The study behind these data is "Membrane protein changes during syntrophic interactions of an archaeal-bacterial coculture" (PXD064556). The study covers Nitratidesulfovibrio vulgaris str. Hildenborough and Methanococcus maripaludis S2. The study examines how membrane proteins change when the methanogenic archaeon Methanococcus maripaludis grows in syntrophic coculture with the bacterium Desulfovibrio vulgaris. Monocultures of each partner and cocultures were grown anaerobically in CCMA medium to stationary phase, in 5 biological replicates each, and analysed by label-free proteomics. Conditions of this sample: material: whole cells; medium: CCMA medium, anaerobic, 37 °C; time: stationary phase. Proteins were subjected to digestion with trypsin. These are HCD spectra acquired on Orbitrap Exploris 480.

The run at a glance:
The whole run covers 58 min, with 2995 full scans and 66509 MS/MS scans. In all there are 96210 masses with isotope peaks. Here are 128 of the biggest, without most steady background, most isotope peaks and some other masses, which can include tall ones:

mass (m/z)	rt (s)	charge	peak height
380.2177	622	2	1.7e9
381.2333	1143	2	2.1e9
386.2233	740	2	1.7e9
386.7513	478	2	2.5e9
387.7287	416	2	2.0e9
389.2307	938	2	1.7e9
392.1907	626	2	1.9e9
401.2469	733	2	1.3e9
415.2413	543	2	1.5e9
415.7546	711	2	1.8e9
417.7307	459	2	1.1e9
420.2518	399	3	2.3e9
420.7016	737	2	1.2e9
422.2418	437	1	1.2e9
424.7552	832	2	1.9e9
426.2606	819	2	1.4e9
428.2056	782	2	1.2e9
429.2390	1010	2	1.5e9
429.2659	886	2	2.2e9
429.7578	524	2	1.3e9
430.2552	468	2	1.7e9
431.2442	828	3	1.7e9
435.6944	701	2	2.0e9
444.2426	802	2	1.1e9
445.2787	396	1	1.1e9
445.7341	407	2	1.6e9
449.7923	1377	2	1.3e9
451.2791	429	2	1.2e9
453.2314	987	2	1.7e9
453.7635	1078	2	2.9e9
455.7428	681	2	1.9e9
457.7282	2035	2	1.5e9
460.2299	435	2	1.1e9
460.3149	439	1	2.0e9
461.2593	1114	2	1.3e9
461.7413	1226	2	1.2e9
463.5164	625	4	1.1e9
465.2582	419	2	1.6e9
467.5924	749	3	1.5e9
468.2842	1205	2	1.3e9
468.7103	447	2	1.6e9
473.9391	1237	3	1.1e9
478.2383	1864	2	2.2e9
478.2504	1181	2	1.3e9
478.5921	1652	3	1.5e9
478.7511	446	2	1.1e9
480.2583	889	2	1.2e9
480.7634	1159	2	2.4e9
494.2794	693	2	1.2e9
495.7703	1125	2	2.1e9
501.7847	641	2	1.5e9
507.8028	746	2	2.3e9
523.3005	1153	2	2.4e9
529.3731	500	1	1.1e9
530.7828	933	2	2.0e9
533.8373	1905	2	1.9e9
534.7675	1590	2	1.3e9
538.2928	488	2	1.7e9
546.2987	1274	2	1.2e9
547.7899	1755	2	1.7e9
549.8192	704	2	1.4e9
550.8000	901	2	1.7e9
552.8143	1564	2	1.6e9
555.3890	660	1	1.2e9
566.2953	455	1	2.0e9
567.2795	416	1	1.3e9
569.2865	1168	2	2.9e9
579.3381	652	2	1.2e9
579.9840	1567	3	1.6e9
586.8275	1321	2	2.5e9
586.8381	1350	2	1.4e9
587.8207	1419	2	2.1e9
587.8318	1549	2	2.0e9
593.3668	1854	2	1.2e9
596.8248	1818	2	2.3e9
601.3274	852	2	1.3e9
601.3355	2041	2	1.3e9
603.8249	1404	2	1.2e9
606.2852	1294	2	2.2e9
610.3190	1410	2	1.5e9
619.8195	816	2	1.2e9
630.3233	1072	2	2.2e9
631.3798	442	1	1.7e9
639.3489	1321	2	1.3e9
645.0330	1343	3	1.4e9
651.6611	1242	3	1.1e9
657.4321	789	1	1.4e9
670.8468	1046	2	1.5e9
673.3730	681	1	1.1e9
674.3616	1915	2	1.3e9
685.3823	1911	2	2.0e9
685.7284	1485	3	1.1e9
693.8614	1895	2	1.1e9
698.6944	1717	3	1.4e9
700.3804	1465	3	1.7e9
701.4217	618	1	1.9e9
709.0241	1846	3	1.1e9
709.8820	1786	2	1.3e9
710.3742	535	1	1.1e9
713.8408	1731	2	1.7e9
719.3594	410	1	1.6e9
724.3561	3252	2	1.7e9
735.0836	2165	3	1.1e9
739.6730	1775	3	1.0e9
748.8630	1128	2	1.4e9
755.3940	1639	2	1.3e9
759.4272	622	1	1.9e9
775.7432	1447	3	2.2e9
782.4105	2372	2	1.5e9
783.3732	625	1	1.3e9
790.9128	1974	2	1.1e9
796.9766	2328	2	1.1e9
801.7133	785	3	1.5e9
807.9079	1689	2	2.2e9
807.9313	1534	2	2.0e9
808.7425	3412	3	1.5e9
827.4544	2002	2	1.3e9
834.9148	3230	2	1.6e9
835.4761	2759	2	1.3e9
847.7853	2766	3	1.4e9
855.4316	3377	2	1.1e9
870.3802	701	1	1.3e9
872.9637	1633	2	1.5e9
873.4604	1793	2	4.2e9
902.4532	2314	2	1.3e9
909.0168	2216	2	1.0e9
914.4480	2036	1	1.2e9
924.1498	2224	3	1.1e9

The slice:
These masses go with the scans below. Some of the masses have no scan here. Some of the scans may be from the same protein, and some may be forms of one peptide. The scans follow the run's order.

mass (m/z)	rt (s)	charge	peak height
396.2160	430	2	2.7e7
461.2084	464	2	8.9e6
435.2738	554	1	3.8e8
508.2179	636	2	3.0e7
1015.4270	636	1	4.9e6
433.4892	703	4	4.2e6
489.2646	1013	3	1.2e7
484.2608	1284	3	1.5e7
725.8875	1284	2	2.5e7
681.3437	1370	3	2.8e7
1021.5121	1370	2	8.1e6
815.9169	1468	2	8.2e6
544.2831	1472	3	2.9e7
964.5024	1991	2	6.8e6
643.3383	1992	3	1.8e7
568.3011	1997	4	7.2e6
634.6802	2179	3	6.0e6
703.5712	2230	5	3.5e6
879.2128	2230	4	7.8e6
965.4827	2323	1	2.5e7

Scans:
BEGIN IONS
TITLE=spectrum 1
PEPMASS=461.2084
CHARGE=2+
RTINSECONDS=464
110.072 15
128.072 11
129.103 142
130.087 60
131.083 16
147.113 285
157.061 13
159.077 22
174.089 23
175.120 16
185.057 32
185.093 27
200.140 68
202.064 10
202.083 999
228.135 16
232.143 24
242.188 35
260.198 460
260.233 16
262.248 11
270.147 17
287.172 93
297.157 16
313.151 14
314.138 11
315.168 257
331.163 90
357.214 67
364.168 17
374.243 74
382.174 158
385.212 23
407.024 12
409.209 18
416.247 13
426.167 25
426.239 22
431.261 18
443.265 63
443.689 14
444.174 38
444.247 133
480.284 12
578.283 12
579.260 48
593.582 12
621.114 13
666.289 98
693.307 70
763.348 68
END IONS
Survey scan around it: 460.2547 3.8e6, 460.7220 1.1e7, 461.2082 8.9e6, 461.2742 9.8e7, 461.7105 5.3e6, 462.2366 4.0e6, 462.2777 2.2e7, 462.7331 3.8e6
Proposed peptide: ASPSSGMER
Confidence in the match: about even, 50%
Close rivals: none
Marked peaks: a2 at 131.083 | b2 at 159.077 | y1 at 175.120 | a3 at 228.135 | y7^2 at 382.174 | y5 at 579.260 | y6 at 666.289 | y7 at 763.348

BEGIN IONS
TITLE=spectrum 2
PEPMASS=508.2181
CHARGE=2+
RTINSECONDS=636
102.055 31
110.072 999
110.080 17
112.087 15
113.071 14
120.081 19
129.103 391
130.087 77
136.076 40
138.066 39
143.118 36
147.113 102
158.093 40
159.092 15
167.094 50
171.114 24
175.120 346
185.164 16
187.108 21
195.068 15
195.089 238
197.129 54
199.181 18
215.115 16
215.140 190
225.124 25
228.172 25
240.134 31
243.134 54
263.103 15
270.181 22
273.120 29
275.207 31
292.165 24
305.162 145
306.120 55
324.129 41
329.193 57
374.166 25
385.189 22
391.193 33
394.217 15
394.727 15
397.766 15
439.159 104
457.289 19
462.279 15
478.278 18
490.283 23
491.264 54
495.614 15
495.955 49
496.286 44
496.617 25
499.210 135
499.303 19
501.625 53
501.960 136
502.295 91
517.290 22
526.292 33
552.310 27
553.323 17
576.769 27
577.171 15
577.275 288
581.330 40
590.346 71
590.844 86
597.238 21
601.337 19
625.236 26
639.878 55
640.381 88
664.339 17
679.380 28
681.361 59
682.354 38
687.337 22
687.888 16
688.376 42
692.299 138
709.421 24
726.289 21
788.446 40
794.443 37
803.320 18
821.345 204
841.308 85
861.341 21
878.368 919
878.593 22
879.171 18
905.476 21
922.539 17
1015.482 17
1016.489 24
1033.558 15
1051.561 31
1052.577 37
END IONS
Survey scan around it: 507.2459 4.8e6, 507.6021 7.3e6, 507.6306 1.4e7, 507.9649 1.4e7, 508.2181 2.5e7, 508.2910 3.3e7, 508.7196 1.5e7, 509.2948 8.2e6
Proposed peptide: HGEDWTDR
Confidence in the match: almost certain, 99%
Close rivals: none
Marked peaks: immonium E at 102.055 | immonium H at 110.072 | immonium R-NH3 at 112.087 | y1-NH3 at 158.093 | immonium W at 159.092 | a2 at 167.094 | y1 at 175.120 | b2 at 195.089 | y2-NH3 at 273.120 | b3-H2O at 306.120 | b3 at 324.129 | y3-NH3 at 374.166 | y3 at 391.193 | b4 at 439.159 | parent-H2O^2 at 499.210 | y4 at 577.275 | b5 at 625.236 | y5 at 692.299 | b6 at 726.289 | y6 at 821.345 | b7 at 841.308 | y7-NH3 at 861.341 | y7 at 878.368

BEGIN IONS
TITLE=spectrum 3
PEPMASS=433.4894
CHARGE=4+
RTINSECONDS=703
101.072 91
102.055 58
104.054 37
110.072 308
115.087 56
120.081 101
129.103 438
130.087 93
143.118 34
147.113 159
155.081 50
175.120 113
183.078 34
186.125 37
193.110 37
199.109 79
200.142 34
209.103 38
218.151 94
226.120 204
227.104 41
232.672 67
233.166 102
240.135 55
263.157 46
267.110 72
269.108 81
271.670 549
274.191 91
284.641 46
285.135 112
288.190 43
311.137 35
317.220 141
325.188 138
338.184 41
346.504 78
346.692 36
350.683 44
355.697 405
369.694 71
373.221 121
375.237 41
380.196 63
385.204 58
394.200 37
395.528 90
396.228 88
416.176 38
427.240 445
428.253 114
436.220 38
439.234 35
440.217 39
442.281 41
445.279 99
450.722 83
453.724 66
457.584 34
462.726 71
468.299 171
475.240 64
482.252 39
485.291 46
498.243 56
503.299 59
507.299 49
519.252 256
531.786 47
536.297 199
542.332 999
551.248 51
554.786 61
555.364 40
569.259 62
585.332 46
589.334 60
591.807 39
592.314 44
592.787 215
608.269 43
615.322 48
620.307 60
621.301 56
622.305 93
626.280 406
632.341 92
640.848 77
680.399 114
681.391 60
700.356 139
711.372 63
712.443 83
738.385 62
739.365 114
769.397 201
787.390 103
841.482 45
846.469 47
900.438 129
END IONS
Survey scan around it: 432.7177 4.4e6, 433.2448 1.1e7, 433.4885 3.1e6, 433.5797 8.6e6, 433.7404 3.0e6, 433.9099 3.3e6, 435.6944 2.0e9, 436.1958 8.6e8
Proposed peptide: HKLLMLAHSPQHYR
Confidence in the match: highly likely, 90%
Close rivals: none
Marked peaks: immonium Q at 101.072 | immonium M at 104.054 | immonium H at 110.072 | y1 at 175.120 | y2 at 338.184 | y5^2 at 350.683 | y6^2 at 394.200 | y7-H2O^2 at 453.724 | y7^2 at 462.726 | y3 at 475.240 | y8^2 at 498.243 | b9-H2O^2 at 507.299 | y9^2 at 554.786 | y10^2 at 620.307 | y5 at 700.356 | y6 at 787.390
Likely also present: QAEKEGLPQVAK (3+), giving y1 at 147.113 | y2 at 218.151 | y3 at 317.220 | y4 at 445.279 | y5 at 542.332 | y7 at 712.443 | y8 at 841.482

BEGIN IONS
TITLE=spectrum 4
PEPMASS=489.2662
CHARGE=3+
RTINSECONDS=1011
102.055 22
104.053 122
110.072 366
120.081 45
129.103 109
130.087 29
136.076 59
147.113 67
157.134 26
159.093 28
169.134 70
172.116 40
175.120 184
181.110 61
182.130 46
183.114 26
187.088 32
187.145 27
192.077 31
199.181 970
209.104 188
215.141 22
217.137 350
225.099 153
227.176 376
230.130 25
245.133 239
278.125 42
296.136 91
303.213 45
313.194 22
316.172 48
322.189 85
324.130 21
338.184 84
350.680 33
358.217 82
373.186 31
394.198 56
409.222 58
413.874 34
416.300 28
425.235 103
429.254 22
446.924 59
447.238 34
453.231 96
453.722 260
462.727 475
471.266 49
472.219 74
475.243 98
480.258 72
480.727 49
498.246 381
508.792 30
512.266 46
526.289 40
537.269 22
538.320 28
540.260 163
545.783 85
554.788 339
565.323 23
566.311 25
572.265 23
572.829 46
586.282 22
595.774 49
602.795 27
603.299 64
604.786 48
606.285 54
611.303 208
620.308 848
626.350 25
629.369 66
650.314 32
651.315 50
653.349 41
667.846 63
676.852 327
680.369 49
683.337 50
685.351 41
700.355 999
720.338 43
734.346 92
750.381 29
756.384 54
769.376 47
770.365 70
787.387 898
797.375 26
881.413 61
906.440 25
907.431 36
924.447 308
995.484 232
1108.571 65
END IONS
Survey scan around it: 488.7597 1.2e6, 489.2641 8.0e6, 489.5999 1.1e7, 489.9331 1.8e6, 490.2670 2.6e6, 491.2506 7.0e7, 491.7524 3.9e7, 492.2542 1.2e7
Relative to scan 3, the neutral mass is about 265.15 Da lighter. Shared peaks include scan 3's y5, y5^2, y6, y6^2, y7^2, y8^2, y9^2 and y10^2.
Proposed peptide: LLMLAHSPQHYR
Confidence in the match: almost certain, 99%
Close rivals: none
Marked peaks: immonium M at 104.053 | immonium H at 110.072 | immonium Y at 136.076 | y1 at 175.120 | internal AH-CO at 181.110 | a2 at 199.181 | internal AH at 209.104 | internal LM-CO at 217.137 | internal HS at 225.099 | b2 at 227.176 | internal LM at 245.133 | internal AHS-H2O at 278.125 | internal AHS at 296.136 | internal MLA at 316.172 | internal LAH at 322.189 | y2 at 338.184 | y5^2 at 350.680 | b3 at 358.217 | y6^2 at 394.198 | internal LAHS at 409.222 | y10^3 at 413.874 | internal LMLA at 429.254 | internal MLAH at 453.231 | y7-H2O^2 at 453.722 | y7^2 at 462.727 | y3 at 475.243 | y8^2 at 498.246 | y9-H2O^2 at 545.783 | y9^2 at 554.788 | y4 at 603.299 | y10-H2O^2 at 611.303 | y10^2 at 620.308 | y11-H2O^2 at 667.846 | y11^2 at 676.852 | y5 at 700.355 | y6-H2O at 769.376 | y6-NH3 at 770.365 | y6 at 787.387 | y7-H2O at 906.440 | y7 at 924.447 | y8 at 995.484 | y9 at 1108.571

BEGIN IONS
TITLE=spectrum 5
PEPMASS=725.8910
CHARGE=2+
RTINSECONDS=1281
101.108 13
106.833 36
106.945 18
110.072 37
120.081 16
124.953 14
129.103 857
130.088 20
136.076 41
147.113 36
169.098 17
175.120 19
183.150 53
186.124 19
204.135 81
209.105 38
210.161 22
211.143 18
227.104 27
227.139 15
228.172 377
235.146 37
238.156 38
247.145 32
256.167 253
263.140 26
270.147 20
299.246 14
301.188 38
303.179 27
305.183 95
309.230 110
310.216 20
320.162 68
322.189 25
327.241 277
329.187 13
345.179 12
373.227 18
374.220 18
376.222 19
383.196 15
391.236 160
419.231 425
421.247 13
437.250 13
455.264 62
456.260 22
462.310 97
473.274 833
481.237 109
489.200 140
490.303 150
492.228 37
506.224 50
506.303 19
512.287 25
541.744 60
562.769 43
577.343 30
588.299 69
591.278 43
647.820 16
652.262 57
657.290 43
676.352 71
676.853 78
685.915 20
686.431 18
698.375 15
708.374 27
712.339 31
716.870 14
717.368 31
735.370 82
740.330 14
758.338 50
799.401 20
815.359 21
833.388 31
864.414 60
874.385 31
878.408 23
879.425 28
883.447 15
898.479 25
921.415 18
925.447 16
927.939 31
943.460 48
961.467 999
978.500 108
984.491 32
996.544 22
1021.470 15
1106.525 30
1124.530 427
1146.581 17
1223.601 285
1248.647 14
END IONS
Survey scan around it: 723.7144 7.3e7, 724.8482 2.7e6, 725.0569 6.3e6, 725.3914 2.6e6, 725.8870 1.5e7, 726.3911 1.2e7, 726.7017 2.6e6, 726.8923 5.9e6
Proposed peptide: VKVYPEFDPATGK
Confidence in the match: almost certain, 99%
Close rivals: none
Marked peaks: immonium K at 101.108 | immonium F at 120.081 | y1-H2O at 129.103 | y1-NH3 at 130.088 | immonium Y at 136.076 | y1 at 147.113 | internal PA at 169.098 | y2-H2O at 186.124 | y2 at 204.135 | b2-H2O at 210.161 | b2-NH3 at 211.143 | internal PE at 227.104 | b2 at 228.172 | internal VY-CO at 235.146 | internal VY at 263.140 | internal PAT at 270.147 | a3 at 299.246 | y3 at 305.183 | b3-H2O at 309.230 | b3-NH3 at 310.216 | b3 at 327.241 | y4 at 376.222 | internal KVY at 391.236 | y5-H2O at 455.264 | a4 at 462.310 | y5 at 473.274 | y9^2 at 481.237 | internal PEFD at 489.200 | b4 at 490.303 | y10^2 at 562.769 | y6 at 588.299 | internal PEFDPA at 657.290 | y12^2 at 676.352 | y12^2 13C at 676.853 | parent-NH3^2 at 717.368 | y7 at 735.370 | y8 at 864.414 | y9-H2O at 943.460 | y9 at 961.467 | b8 at 978.500 | y10-H2O at 1106.525 | y10 at 1124.530 | b10 at 1146.581 | y11 at 1223.601

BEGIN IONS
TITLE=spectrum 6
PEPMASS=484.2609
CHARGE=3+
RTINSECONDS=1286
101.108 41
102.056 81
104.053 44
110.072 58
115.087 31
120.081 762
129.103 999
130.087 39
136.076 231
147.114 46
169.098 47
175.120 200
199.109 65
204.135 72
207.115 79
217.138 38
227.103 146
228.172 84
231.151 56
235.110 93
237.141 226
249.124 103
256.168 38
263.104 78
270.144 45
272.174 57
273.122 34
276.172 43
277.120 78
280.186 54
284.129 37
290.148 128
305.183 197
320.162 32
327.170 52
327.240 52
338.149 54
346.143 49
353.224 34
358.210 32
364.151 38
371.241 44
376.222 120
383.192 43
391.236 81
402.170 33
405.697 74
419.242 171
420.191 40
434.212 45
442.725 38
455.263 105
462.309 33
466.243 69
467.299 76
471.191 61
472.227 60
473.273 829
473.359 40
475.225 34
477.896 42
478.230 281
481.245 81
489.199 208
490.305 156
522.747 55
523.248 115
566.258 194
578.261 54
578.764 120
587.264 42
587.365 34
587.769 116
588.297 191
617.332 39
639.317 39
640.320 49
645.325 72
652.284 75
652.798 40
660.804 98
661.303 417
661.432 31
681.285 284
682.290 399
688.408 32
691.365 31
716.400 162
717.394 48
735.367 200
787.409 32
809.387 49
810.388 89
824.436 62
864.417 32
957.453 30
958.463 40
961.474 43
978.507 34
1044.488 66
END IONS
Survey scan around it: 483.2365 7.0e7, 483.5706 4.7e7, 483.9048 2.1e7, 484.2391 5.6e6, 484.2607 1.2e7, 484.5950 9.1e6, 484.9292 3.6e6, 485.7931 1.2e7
The same neutral mass as scan 5, at another charge and at about the same time. Recurring here: scan 5's y2, y3, y4, y5, y6, y7, y8 and y9.
Proposed peptide: VKVYPEFDPATGK
Confidence in the match: almost certain, 99%
Close rivals: none
Marked peaks: immonium K at 101.108 | immonium E at 102.056 | immonium F at 120.081 | y1-H2O at 129.103 | y1-NH3 at 130.087 | immonium Y at 136.076 | y1 at 147.114 | y2 at 204.135 | b2 at 228.172 | y5^2 at 237.141 | internal PAT at 270.144 | y3 at 305.183 | internal PATG at 327.170 | b3 at 327.240 | y4-H2O at 358.210 | y4 at 376.222 | internal KVY at 391.236 | y5-H2O at 455.263 | a4 at 462.309 | y9-H2O^2 at 472.227 | y5 at 473.273 | b8-NH3^2 at 481.245 | internal PEFD at 489.199 | b4 at 490.305 | b5 at 587.365 | y6 at 588.297 | a6 at 688.408 | b6 at 716.400 | y7 at 735.367 | y8 at 864.417 | y9 at 961.474 | b8 at 978.507
Likely also present: KFESFKDFEDR (3+), giving y1 at 175.120 | b2 at 276.172 | y2 at 290.148 | y4 at 566.258 | b5 at 639.317 | y5 at 681.285 | y6 at 809.387

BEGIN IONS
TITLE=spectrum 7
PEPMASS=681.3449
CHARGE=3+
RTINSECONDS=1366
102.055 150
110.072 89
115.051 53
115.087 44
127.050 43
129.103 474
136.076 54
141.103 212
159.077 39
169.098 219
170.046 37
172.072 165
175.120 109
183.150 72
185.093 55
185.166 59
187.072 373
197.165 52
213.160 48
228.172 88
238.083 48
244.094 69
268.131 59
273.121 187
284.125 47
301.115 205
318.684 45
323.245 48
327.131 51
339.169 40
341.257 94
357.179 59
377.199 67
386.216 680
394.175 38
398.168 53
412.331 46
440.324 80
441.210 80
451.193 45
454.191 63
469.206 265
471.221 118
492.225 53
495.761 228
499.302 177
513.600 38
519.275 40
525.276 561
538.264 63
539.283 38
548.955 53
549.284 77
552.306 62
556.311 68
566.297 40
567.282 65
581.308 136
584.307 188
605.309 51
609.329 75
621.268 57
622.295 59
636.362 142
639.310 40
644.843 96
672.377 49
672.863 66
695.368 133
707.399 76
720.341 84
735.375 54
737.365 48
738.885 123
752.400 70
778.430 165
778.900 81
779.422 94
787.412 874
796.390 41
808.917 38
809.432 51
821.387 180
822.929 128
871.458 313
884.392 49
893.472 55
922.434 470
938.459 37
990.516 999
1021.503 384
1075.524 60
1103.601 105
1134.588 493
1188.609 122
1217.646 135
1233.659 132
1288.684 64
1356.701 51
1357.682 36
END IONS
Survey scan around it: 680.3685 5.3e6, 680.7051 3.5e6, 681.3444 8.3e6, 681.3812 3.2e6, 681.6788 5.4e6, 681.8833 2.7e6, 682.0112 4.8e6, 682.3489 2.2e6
Proposed peptide: GGGEPAPSTANLPDAAHLPGGR
Confidence in the match: almost certain, 99%
Close rivals: none
Marked peaks: immonium E at 102.055 | immonium H at 110.072 | b2 at 115.051 | internal PA-CO at 141.103 | internal GE-CO at 159.077 | internal PA at 169.098 | b3 at 172.072 | y1 at 175.120 | internal PS at 185.093 | internal GE at 187.072 | internal GGE at 244.094 | a4 at 273.121 | internal GEP at 284.125 | b4 at 301.115 | y6^2 at 318.684 | internal APST at 357.179 | y4 at 386.216 | b5 at 398.168 | a6 at 441.210 | b6-H2O at 451.193 | b6 at 469.206 | internal PSTAN at 471.221 | y10^2 at 495.761 | y5 at 499.302 | y11^2 at 552.306 | internal PSTANL at 584.307 | internal PDAAHL at 605.309 | y12^2 at 609.329 | y6 at 636.362 | y13^2 at 644.843 | y14^2 at 695.368 | y7 at 707.399 | y15^2 at 738.885 | y8 at 778.430 | y16-NH3^2 at 778.900 | y16^2 at 787.412 | y17^2 at 822.929 | y18^2 at 871.458 | y9 at 893.472 | y10 at 990.516 | y11 at 1103.601 | y12 at 1217.646 | y13 at 1288.684
Likely also present: KVIVTTVEDAMR (2+), giving b2 at 228.172 | b3 at 341.257 | y3 at 377.199 | b4 at 440.324 | y4 at 492.225 | y5 at 621.268 | y6 at 720.341 | y7 at 821.387 | y8 at 922.434 | y9 at 1021.503 | y10 at 1134.588 | y11 at 1233.659

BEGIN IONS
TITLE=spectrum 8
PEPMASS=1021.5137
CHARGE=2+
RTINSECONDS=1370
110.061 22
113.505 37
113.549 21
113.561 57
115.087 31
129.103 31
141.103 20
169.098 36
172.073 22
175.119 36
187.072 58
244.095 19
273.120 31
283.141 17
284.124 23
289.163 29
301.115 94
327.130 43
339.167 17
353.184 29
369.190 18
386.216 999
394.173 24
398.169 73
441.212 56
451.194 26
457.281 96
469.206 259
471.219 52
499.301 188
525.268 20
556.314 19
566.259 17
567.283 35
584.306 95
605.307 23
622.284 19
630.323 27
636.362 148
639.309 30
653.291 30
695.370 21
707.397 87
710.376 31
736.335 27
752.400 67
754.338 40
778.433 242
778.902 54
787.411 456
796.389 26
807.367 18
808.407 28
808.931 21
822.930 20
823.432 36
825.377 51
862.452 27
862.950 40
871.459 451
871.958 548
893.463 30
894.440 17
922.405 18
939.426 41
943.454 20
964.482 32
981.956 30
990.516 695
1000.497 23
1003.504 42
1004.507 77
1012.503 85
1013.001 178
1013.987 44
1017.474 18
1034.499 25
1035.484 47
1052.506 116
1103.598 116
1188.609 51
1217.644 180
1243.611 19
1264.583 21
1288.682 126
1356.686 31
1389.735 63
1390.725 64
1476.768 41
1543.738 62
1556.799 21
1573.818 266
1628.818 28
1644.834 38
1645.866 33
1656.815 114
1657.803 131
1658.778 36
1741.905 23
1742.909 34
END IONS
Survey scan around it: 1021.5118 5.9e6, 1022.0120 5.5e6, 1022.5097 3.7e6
Same neutral mass as scan 7, in a different charge state and at about the same time. Shared peaks include that scan's y10, y11, y12, y13, y14^2, y16^2, y17^2 and y18^2.
Proposed peptide: GGGEPAPSTANLPDAAHLPGGR
Confidence in the match: almost certain, 99%
Close rivals: none
Marked peaks: internal PA-CO at 141.103 | internal PA at 169.098 | b3 at 172.073 | y1 at 175.119 | internal GE at 187.072 | internal GGE at 244.095 | a4 at 273.120 | internal GEP at 284.124 | y3 at 289.163 | b4 at 301.115 | internal PAPS at 353.184 | y4-NH3 at 369.190 | y4 at 386.216 | b5 at 398.169 | a6 at 441.212 | b6-H2O at 451.194 | b6 at 469.206 | internal PSTAN at 471.219 | y5 at 499.301 | internal PAPSTA at 525.268 | b7 at 566.259 | internal PSTANL at 584.306 | internal PDAAHL at 605.307 | y6 at 636.362 | b8 at 653.291 | y14^2 at 695.370 | y7 at 707.397 | b9-H2O at 736.335 | b9 at 754.338 | y8 at 778.433 | y16-NH3^2 at 778.902 | y16^2 at 787.411 | b10-H2O at 807.367 | y17^2 at 822.930 | y17^2 13C at 823.432 | b10 at 825.377 | y18-H2O^2 at 862.452 | y18-NH3^2 at 862.950 | y18^2 at 871.459 | y18^2 13C at 871.958 | y9 at 893.463 | b11 at 939.426 | y20^2 at 964.482 | y10 at 990.516 | parent-H2O^2 at 1012.503 | parent-NH3^2 at 1013.001 | b12-H2O at 1034.499 | b12-NH3 at 1035.484 | b12 at 1052.506 | y11 at 1103.598 | y12 at 1217.644 | b14 at 1264.583 | y13 at 1288.682 | y14 at 1389.735 | y15 at 1476.768 | y16-NH3 at 1556.799 | y16 at 1573.818 | a18 at 1628.818 | b18 at 1656.815 | y18 at 1741.905 | y18 13C at 1742.909

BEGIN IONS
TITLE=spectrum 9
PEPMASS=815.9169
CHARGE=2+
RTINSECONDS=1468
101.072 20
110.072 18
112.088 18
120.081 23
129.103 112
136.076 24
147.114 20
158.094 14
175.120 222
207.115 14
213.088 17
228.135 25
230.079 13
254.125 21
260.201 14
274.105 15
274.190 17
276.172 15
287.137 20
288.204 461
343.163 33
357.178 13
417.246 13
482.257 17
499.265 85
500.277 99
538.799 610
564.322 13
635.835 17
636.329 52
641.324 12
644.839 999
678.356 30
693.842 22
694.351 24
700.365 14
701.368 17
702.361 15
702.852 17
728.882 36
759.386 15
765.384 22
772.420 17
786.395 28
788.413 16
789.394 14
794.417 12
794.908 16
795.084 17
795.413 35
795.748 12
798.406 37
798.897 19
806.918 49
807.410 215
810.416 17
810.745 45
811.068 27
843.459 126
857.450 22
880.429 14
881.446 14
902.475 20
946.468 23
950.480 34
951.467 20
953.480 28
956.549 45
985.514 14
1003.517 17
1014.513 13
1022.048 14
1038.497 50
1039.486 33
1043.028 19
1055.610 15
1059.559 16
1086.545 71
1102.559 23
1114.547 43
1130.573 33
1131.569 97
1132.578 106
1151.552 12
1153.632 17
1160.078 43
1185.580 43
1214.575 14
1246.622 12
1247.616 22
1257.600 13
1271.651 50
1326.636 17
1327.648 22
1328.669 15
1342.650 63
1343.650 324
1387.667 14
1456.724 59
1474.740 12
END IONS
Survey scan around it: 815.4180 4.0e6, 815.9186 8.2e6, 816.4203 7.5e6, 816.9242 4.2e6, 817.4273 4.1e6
Proposed peptide: LNDPDLRENFIER
Confidence in the match: almost certain, 99%
Close rivals: none
Marked peaks: immonium R-NH3 at 112.088 | immonium F at 120.081 | y1-NH3 at 158.094 | y1 at 175.120 | internal DP at 213.088 | b2 at 228.135 | internal ND at 230.079 | y2-NH3 at 287.137 | b3 at 343.163 | y3 at 417.246 | y7^2 at 482.257 | y8^2 at 538.799 | y4 at 564.322 | y10-H2O^2 at 635.835 | y10-NH3^2 at 636.329 | y10^2 at 644.839 | y5 at 678.356 | y11-NH3^2 at 693.842 | y11^2 at 702.361 | y12^2 at 759.386 | y6-H2O at 789.394 | parent-H2O^2 at 806.918 | y6 at 807.410 | y7-NH3 at 946.468 | b8 at 953.480 | y8-NH3 at 1059.559 | b10 at 1214.575 | y10-NH3 at 1271.651 | b11 at 1327.648 | b12 at 1456.724

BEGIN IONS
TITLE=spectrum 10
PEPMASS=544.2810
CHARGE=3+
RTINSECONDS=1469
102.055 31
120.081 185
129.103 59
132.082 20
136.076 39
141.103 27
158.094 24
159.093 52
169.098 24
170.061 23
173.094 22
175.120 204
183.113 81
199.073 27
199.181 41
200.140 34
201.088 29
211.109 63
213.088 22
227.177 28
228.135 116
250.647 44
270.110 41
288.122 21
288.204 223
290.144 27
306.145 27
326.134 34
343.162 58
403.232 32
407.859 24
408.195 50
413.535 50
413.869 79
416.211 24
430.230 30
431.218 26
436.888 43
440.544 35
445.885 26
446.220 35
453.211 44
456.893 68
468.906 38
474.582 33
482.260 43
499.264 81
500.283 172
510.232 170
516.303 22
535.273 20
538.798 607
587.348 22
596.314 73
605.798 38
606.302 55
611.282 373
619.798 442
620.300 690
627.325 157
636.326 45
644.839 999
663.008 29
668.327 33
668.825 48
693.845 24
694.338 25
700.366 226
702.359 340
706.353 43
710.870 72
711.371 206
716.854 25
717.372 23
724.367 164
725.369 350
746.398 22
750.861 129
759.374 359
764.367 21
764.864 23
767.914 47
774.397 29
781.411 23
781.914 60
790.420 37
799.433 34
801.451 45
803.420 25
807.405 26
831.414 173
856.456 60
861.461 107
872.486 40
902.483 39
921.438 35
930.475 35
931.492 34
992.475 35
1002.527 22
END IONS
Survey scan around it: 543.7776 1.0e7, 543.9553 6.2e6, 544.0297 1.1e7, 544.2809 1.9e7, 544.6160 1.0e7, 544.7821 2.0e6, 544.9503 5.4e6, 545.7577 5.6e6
Same neutral mass as scan 9, in a different charge state and at about the same time. Shared peaks include that scan's b3, y1, y6, y7^2, y8^2, y10^2, y11^2 and y12^2.
Proposed peptide: LNDPDLRENFIER
Confidence in the match: almost certain, 98%
Close rivals: none
Marked peaks: immonium E at 102.055 | immonium F at 120.081 | y1-NH3 at 158.094 | y1 at 175.120 | a2 at 200.140 | b2-NH3 at 211.109 | b2 at 228.135 | b3-NH3 at 326.134 | b3 at 343.162 | y10^3 at 430.230 | y7^2 at 482.260 | y8^2 at 538.798 | y9^2 at 596.314 | y10-NH3^2 at 636.326 | y10^2 at 644.839 | b6 at 668.327 | y11-NH3^2 at 693.845 | y11^2 at 702.359 | y12-NH3^2 at 750.861 | y12^2 at 759.374 | y6 at 807.405
Likely also present: WMLRHDRENPLLTGYDR (4+), giving y3 at 453.211 | y4 at 510.232 | y5 at 611.282 | y6 at 724.367

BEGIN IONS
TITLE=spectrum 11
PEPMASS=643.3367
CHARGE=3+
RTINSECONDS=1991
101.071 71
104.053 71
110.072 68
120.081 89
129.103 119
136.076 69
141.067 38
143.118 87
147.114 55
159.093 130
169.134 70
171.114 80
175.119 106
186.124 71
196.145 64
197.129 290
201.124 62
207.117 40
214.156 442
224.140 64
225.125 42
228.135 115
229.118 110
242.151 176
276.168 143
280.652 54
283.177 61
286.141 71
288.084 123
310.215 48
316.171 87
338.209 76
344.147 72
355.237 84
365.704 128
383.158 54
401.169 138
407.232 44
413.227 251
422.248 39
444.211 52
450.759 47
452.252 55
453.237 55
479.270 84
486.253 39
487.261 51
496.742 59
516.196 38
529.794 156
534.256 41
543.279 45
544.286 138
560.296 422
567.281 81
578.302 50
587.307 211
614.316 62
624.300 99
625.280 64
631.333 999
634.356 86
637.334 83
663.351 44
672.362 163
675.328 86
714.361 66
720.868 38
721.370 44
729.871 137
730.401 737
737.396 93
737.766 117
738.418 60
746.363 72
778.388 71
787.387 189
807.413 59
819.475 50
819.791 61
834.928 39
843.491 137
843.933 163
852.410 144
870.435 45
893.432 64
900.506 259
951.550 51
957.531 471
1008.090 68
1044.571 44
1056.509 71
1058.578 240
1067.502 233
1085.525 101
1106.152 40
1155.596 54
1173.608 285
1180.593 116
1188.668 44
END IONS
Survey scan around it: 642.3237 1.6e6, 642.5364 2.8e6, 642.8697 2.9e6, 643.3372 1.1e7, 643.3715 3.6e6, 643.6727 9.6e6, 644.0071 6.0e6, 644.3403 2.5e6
Proposed peptide: QLLDDGLDTGGLVAFHTR
Confidence in the match: almost certain, 99%
Close rivals: none
Marked peaks: a1 at 101.071 | immonium H at 110.072 | immonium F at 120.081 | internal GL-CO at 143.118 | internal GL at 171.114 | y1 at 175.119 | internal LD-CO at 201.124 | y3^2 at 207.117 | a2 at 214.156 | b2-H2O at 224.140 | b2-NH3 at 225.125 | internal GGL at 228.135 | internal LD at 229.118 | b2 at 242.151 | y2 at 276.168 | y4^2 at 280.652 | internal DGL at 286.141 | internal DDG at 288.084 | y5^2 at 316.171 | b3-NH3 at 338.209 | internal LDD at 344.147 | b3 at 355.237 | y6^2 at 365.704 | internal LDDG at 401.169 | y3 at 413.227 | y7^2 at 422.248 | y8^2 at 450.759 | b4-H2O at 452.252 | b4-NH3 at 453.237 | y9^2 at 479.270 | y10^2 at 529.794 | y4 at 560.296 | b5-H2O at 567.281 | y11-H2O^2 at 578.302 | y11^2 at 587.307 | b6-H2O at 624.300 | b6-NH3 at 625.280 | y5 at 631.333 | parent-H2O^3 at 637.334 | y13-H2O^2 at 663.351 | y13^2 at 672.362 | y14-H2O^2 at 720.868 | y14-H2O^2 13C at 721.370 | y14^2 at 729.871 | y6 at 730.401 | y15-H2O^2 at 778.388 | y15^2 at 787.387 | y16-H2O^2 at 834.928 | y7 at 843.491 | y16^2 at 843.933 | b8-H2O at 852.410 | b8 at 870.435 | y8 at 900.506 | y9 at 957.531 | y10 at 1058.578 | b11-H2O at 1067.502 | b11 at 1085.525 | y11-H2O at 1155.596 | y11 at 1173.608 | b12-H2O at 1180.593

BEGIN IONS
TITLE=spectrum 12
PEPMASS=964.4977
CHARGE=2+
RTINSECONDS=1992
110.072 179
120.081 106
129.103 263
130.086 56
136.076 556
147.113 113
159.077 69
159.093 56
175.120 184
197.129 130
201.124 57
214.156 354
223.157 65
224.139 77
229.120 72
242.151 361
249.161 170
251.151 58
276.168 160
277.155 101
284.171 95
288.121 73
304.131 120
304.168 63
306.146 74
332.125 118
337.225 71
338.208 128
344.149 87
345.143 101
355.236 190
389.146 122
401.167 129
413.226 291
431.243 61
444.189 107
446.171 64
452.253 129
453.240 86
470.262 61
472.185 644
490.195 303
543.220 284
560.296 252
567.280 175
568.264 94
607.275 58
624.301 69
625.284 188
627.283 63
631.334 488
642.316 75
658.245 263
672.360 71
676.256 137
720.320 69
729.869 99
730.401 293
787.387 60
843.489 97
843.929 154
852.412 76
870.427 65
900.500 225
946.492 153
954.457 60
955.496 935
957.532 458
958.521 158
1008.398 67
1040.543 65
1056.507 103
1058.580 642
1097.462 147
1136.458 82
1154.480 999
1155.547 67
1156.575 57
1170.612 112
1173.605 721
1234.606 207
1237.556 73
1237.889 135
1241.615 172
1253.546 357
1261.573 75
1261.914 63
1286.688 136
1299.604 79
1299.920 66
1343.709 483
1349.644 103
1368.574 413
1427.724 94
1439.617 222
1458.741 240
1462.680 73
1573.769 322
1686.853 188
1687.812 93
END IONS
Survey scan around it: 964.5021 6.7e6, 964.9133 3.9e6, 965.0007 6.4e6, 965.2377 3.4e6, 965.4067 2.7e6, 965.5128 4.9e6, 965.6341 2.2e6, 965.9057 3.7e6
Same neutral mass as scan 11, at another charge and at about the same time. Shared peaks include scan 11's y8, y9, y10, y11, y13^2, y14^2, y15^2 and y16^2.
Proposed peptide: QLLDDGLDTGGLVAFHTR
Confidence in the match: highly likely, 90%
Close rivals: none
Marked peaks: immonium H at 110.072 | immonium F at 120.081 | internal TG at 159.077 | y1 at 175.120 | internal LD-CO at 201.124 | a2 at 214.156 | b2-H2O at 224.139 | internal LD at 229.120 | b2 at 242.151 | y2 at 276.168 | b3-H2O at 337.225 | b3-NH3 at 338.208 | internal LDD at 344.149 | b3 at 355.236 | internal LDDG at 401.167 | y3 at 413.226 | b4-H2O at 452.253 | b4-NH3 at 453.240 | b4 at 470.262 | y4 at 560.296 | b5-H2O at 567.280 | b5-NH3 at 568.264 | b6-H2O at 624.301 | b6-NH3 at 625.284 | y5 at 631.334 | b6 at 642.316 | y13^2 at 672.360 | y14^2 at 729.869 | y6 at 730.401 | y15^2 at 787.387 | y7 at 843.489 | y16^2 at 843.929 | b8-H2O at 852.412 | b8 at 870.427 | y8 at 900.500 | parent-H2O^2 at 955.496 | y9 at 957.532 | y10 at 1058.580 | y11-NH3 at 1156.575 | y11 at 1173.605 | y12 at 1286.688 | y13 at 1343.709 | y14 at 1458.741 | y15 at 1573.769 | y16 at 1686.853

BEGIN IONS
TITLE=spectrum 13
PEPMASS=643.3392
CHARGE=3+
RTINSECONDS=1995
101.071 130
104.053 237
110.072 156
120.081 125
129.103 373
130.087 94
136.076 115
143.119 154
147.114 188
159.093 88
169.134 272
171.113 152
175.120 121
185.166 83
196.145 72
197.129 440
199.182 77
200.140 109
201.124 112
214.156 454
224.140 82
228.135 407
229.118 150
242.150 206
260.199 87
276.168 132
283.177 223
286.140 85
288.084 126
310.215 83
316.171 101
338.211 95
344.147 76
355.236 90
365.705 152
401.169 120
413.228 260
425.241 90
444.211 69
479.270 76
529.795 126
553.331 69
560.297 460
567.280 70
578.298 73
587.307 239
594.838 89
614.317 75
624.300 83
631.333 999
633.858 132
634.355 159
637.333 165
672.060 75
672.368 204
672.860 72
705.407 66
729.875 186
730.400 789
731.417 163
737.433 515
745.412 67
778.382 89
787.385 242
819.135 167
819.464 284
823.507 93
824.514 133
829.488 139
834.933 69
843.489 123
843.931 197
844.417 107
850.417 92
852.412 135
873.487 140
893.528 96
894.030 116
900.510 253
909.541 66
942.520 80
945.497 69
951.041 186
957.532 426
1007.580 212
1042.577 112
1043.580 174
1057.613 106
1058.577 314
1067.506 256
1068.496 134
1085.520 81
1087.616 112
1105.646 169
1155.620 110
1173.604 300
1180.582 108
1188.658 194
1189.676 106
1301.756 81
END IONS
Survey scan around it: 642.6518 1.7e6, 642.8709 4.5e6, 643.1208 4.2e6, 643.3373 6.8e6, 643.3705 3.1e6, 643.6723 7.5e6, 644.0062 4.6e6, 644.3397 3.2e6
The same precursor as scan 11 and at about the same time. Recurring here: scan 11's y9^2, y10, y10^2, y11, y11^2, y14^2, y15^2 and y16^2.
Proposed peptide: QLLDDGLDTGGLVAFHTR
Confidence in the match: almost certain, 99%
Close rivals: none
Marked peaks: a1 at 101.071 | immonium H at 110.072 | immonium F at 120.081 | internal GL-CO at 143.119 | internal GL at 171.113 | y1 at 175.120 | internal LD-CO at 201.124 | a2 at 214.156 | b2-H2O at 224.140 | internal GGL at 228.135 | internal LD at 229.118 | b2 at 242.150 | y2 at 276.168 | internal DGL at 286.140 | internal DDG at 288.084 | y5^2 at 316.171 | b3-NH3 at 338.211 | internal LDD at 344.147 | b3 at 355.236 | y6^2 at 365.705 | internal LDDG at 401.169 | y3 at 413.228 | y9^2 at 479.270 | y10^2 at 529.795 | y4 at 560.297 | b5-H2O at 567.280 | y11-H2O^2 at 578.298 | y11^2 at 587.307 | b6-H2O at 624.300 | y5 at 631.333 | parent-H2O^3 at 637.333 | y14^2 at 729.875 | y6 at 730.400 | y15-H2O^2 at 778.382 | y15^2 at 787.385 | y16-H2O^2 at 834.933 | y7 at 843.489 | y16^2 at 843.931 | b8-H2O at 852.412 | y8 at 900.510 | y9 at 957.532 | y10 at 1058.577 | b11-H2O at 1067.506 | b11-NH3 at 1068.496 | b11 at 1085.520 | y11 at 1173.604 | b12-H2O at 1180.582

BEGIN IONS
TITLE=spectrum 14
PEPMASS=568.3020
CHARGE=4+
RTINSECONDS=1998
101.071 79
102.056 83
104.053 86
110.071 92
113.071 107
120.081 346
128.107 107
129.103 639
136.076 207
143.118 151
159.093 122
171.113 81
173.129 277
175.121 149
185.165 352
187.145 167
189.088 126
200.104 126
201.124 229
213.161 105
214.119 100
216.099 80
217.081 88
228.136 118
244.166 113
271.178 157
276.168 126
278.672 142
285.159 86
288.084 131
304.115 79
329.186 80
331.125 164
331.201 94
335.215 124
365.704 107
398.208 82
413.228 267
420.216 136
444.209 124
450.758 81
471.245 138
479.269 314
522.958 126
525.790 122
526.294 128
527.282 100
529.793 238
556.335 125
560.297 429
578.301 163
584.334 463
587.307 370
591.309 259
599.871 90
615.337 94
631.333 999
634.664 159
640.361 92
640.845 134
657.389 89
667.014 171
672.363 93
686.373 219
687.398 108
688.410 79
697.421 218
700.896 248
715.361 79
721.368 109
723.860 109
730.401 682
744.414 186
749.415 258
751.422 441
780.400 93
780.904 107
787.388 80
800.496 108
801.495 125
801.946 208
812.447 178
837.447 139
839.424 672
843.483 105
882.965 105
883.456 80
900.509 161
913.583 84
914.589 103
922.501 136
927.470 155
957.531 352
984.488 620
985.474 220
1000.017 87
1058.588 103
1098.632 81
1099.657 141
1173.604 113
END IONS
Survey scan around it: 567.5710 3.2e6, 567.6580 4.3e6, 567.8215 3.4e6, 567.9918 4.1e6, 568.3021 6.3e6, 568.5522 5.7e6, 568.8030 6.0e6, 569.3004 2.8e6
Relative to scan 13, this peptide measures about 342.18 Da heavier. Recurring here: that scan's y8, y9, y9^2, y10, y10^2, y11, y11^2 and y15^2. Moved by the same mass: that scan's b2 to 584.334 (b4 here), b3 to 697.421 (b5 here).
Proposed peptide: WRQLLDDGLDTGGLVAFHTR
Confidence in the match: almost certain, 99%
Close rivals: none
Marked peaks: immonium Q at 101.071 | immonium H at 110.071 | immonium F at 120.081 | internal GL-CO at 143.118 | immonium W at 159.093 | internal GL at 171.113 | y1 at 175.121 | internal LV-CO at 185.165 | internal DT-CO at 189.088 | internal LV at 213.161 | internal TGG at 216.099 | internal DT at 217.081 | internal GGL at 228.136 | y2 at 276.168 | internal DDG at 288.084 | internal TGGL at 329.186 | internal DTGG at 331.125 | y6^2 at 365.704 | b6-NH3^2 at 398.208 | y3 at 413.228 | y8^2 at 450.758 | b3 at 471.245 | y9^2 at 479.269 | y10^2 at 529.793 | a4 at 556.335 | y4 at 560.297 | y11-H2O^2 at 578.301 | b4 at 584.334 | y11^2 at 587.307 | y5 at 631.333 | y13^2 at 672.363 | b5 at 697.421 | y14-NH3^2 at 721.368 | y6 at 730.401 | y15^2 at 787.388 | b6 at 812.447 | y7 at 843.483 | y8 at 900.509 | b7 at 927.470 | y9 at 957.531 | b8 at 984.488 | y10 at 1058.588 | y11 at 1173.604

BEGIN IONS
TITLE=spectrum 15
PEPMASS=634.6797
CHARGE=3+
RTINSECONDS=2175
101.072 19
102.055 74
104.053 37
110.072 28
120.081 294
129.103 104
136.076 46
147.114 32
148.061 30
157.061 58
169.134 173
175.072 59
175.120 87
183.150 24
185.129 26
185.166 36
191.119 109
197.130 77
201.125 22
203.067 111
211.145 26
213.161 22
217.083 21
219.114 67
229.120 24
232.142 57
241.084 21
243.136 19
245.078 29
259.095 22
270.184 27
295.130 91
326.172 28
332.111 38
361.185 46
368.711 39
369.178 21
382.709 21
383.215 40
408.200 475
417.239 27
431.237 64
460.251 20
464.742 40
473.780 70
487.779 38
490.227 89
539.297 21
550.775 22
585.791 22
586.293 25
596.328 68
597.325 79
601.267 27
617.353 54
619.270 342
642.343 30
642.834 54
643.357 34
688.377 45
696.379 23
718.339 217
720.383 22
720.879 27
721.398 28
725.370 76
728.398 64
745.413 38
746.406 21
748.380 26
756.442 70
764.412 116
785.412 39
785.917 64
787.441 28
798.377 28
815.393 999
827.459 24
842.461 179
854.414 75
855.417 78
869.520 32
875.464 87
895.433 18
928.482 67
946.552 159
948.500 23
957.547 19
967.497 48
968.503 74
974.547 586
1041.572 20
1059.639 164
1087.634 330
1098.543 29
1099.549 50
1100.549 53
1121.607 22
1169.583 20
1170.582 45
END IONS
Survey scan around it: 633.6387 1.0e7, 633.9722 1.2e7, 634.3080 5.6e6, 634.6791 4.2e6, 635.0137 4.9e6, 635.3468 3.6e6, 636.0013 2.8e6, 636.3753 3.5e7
Proposed peptide: AFIERFPLLPVEEEGR
Confidence in the match: almost certain, 99%
Close rivals: none
Marked peaks: immonium E at 102.055 | immonium F at 120.081 | internal PV-CO at 169.134 | y1 at 175.120 | internal PL-CO at 183.150 | a2 at 191.119 | internal PV at 197.130 | internal VE-CO at 201.125 | internal PL at 211.145 | b2 at 219.114 | internal VE at 229.120 | y2 at 232.142 | internal EE-H2O at 241.084 | internal IE at 243.136 | internal EE at 259.095 | internal PVE at 326.172 | y3 at 361.185 | b6^2 at 382.709 | y7^2 at 408.200 | b7^2 at 431.237 | y8^2 at 464.742 | b8^2 at 487.779 | y4 at 490.227 | y5 at 619.270 | y6 at 718.339 | y12^2 at 721.398 | b6-H2O at 746.406 | b6 at 764.412 | y13^2 at 785.917 | y7 at 815.393 | y14^2 at 842.461 | y8 at 928.482 | a8 at 946.552 | b8 at 974.547 | a9 at 1059.639 | b9 at 1087.634
Likely also present: SDEEGVLAMLEEGGVAHR (3+), giving b2 at 203.067 | b3 at 332.111 | y3 at 383.215 | y6 at 596.328 | y7 at 725.370 | y8 at 854.414 | y9 at 967.497 | y10 at 1098.543 | y11 at 1169.583

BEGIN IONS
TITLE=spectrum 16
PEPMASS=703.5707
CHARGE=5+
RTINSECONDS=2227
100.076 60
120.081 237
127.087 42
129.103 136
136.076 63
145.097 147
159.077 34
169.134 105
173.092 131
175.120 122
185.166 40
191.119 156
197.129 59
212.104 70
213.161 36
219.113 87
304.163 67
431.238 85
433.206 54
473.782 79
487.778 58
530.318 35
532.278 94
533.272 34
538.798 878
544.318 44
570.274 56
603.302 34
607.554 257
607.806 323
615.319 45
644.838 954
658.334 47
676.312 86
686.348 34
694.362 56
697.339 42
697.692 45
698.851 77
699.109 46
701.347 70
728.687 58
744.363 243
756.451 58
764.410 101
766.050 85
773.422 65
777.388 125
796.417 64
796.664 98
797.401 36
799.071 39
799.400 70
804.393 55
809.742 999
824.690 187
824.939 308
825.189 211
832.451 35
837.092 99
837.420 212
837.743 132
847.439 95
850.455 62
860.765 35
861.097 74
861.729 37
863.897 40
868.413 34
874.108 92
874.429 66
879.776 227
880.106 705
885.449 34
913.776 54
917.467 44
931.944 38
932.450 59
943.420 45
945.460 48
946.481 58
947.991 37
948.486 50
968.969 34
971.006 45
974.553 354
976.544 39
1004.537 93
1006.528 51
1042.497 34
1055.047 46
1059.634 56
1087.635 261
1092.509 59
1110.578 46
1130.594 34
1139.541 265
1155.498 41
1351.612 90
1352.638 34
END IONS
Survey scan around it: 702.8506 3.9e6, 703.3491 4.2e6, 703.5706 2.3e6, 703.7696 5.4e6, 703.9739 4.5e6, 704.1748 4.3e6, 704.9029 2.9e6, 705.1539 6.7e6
Compared with scan 15, the neutral mass is about 1611.80 Da heavier. The peaks in common include that scan's b2, b6, b7^2, b8, b8^2, b9 and y1.
Proposed peptide: AFIERFPLLPVEEEGRLNDPDLRENFIER
Confidence in the match: almost certain, 99%
Close rivals: none
Marked peaks: immonium F at 120.081 | internal PV-CO at 169.134 | y1 at 175.120 | a2 at 191.119 | internal PV at 197.129 | b2 at 219.113 | y2 at 304.163 | b7^2 at 431.238 | b8^2 at 487.778 | y8^2 at 538.798 | b9^2 at 544.318 | y15^3 at 615.319 | y10^2 at 644.838 | y16^3 at 658.334 | y17^3 at 701.347 | y18^3 at 744.363 | b6 at 764.410 | y19^3 at 777.388 | y20^3 at 809.742 | y21^3 at 847.439 | y14-NH3^2 at 885.449 | y23^3 at 917.467 | y7-NH3 at 946.481 | b8 at 974.553 | a9 at 1059.634 | b9 at 1087.635

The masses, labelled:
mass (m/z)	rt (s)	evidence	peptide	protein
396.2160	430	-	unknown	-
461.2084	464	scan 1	ASPSSGMER (uncertain)	DUF1722 domain-containing protein (Q726Y0), if the peptide is right
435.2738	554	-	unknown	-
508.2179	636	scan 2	HGEDWTDR	DUF1722 domain-containing protein (Q726Y0)
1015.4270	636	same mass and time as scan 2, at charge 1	HGEDWTDR	DUF1722 domain-containing protein (Q726Y0)
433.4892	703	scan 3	HKLLMLAHSPQHYR	DUF1722 domain-containing protein (Q726Y0)
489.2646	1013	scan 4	LLMLAHSPQHYR	DUF1722 domain-containing protein (Q726Y0)
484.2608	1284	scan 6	VKVYPEFDPATGK	DUF1722 domain-containing protein (Q726Y0)
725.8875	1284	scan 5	VKVYPEFDPATGK	DUF1722 domain-containing protein (Q726Y0)
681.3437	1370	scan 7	GGGEPAPSTANLPDAAHLPGGR	DUF1722 domain-containing protein (Q726Y0)
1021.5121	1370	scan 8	GGGEPAPSTANLPDAAHLPGGR	DUF1722 domain-containing protein (Q726Y0)
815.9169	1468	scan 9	LNDPDLRENFIER	DUF1722 domain-containing protein (Q726Y0)
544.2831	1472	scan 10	LNDPDLRENFIER	DUF1722 domain-containing protein (Q726Y0)
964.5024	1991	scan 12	QLLDDGLDTGGLVAFHTR	DUF1722 domain-containing protein (Q726Y0)
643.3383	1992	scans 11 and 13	QLLDDGLDTGGLVAFHTR	DUF1722 domain-containing protein (Q726Y0)
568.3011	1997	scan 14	WRQLLDDGLDTGGLVAFHTR	DUF1722 domain-containing protein (Q726Y0)
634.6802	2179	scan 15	AFIERFPLLPVEEEGR	DUF1722 domain-containing protein (Q726Y0)
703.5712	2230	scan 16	AFIERFPLLPVEEEGRLNDPDLRENFIER	DUF1722 domain-containing protein (Q726Y0)
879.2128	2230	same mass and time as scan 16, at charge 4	AFIERFPLLPVEEEGRLNDPDLRENFIER	DUF1722 domain-containing protein (Q726Y0)
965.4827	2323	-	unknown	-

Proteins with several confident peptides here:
- Scans 2, 3, 4, 5, 6, 7, 8, 9, 10, 11, 12, 13, 14, 15 and 16: 10 peptides of DUF1722 domain-containing protein (DVU_2976, Q726Y0, Nitratidesulfovibrio vulgaris). These scans cover residues 29-50, 120-127, 161-173, 189-217 and 224-257 of its 370 residues. Scan 1 may belong here too.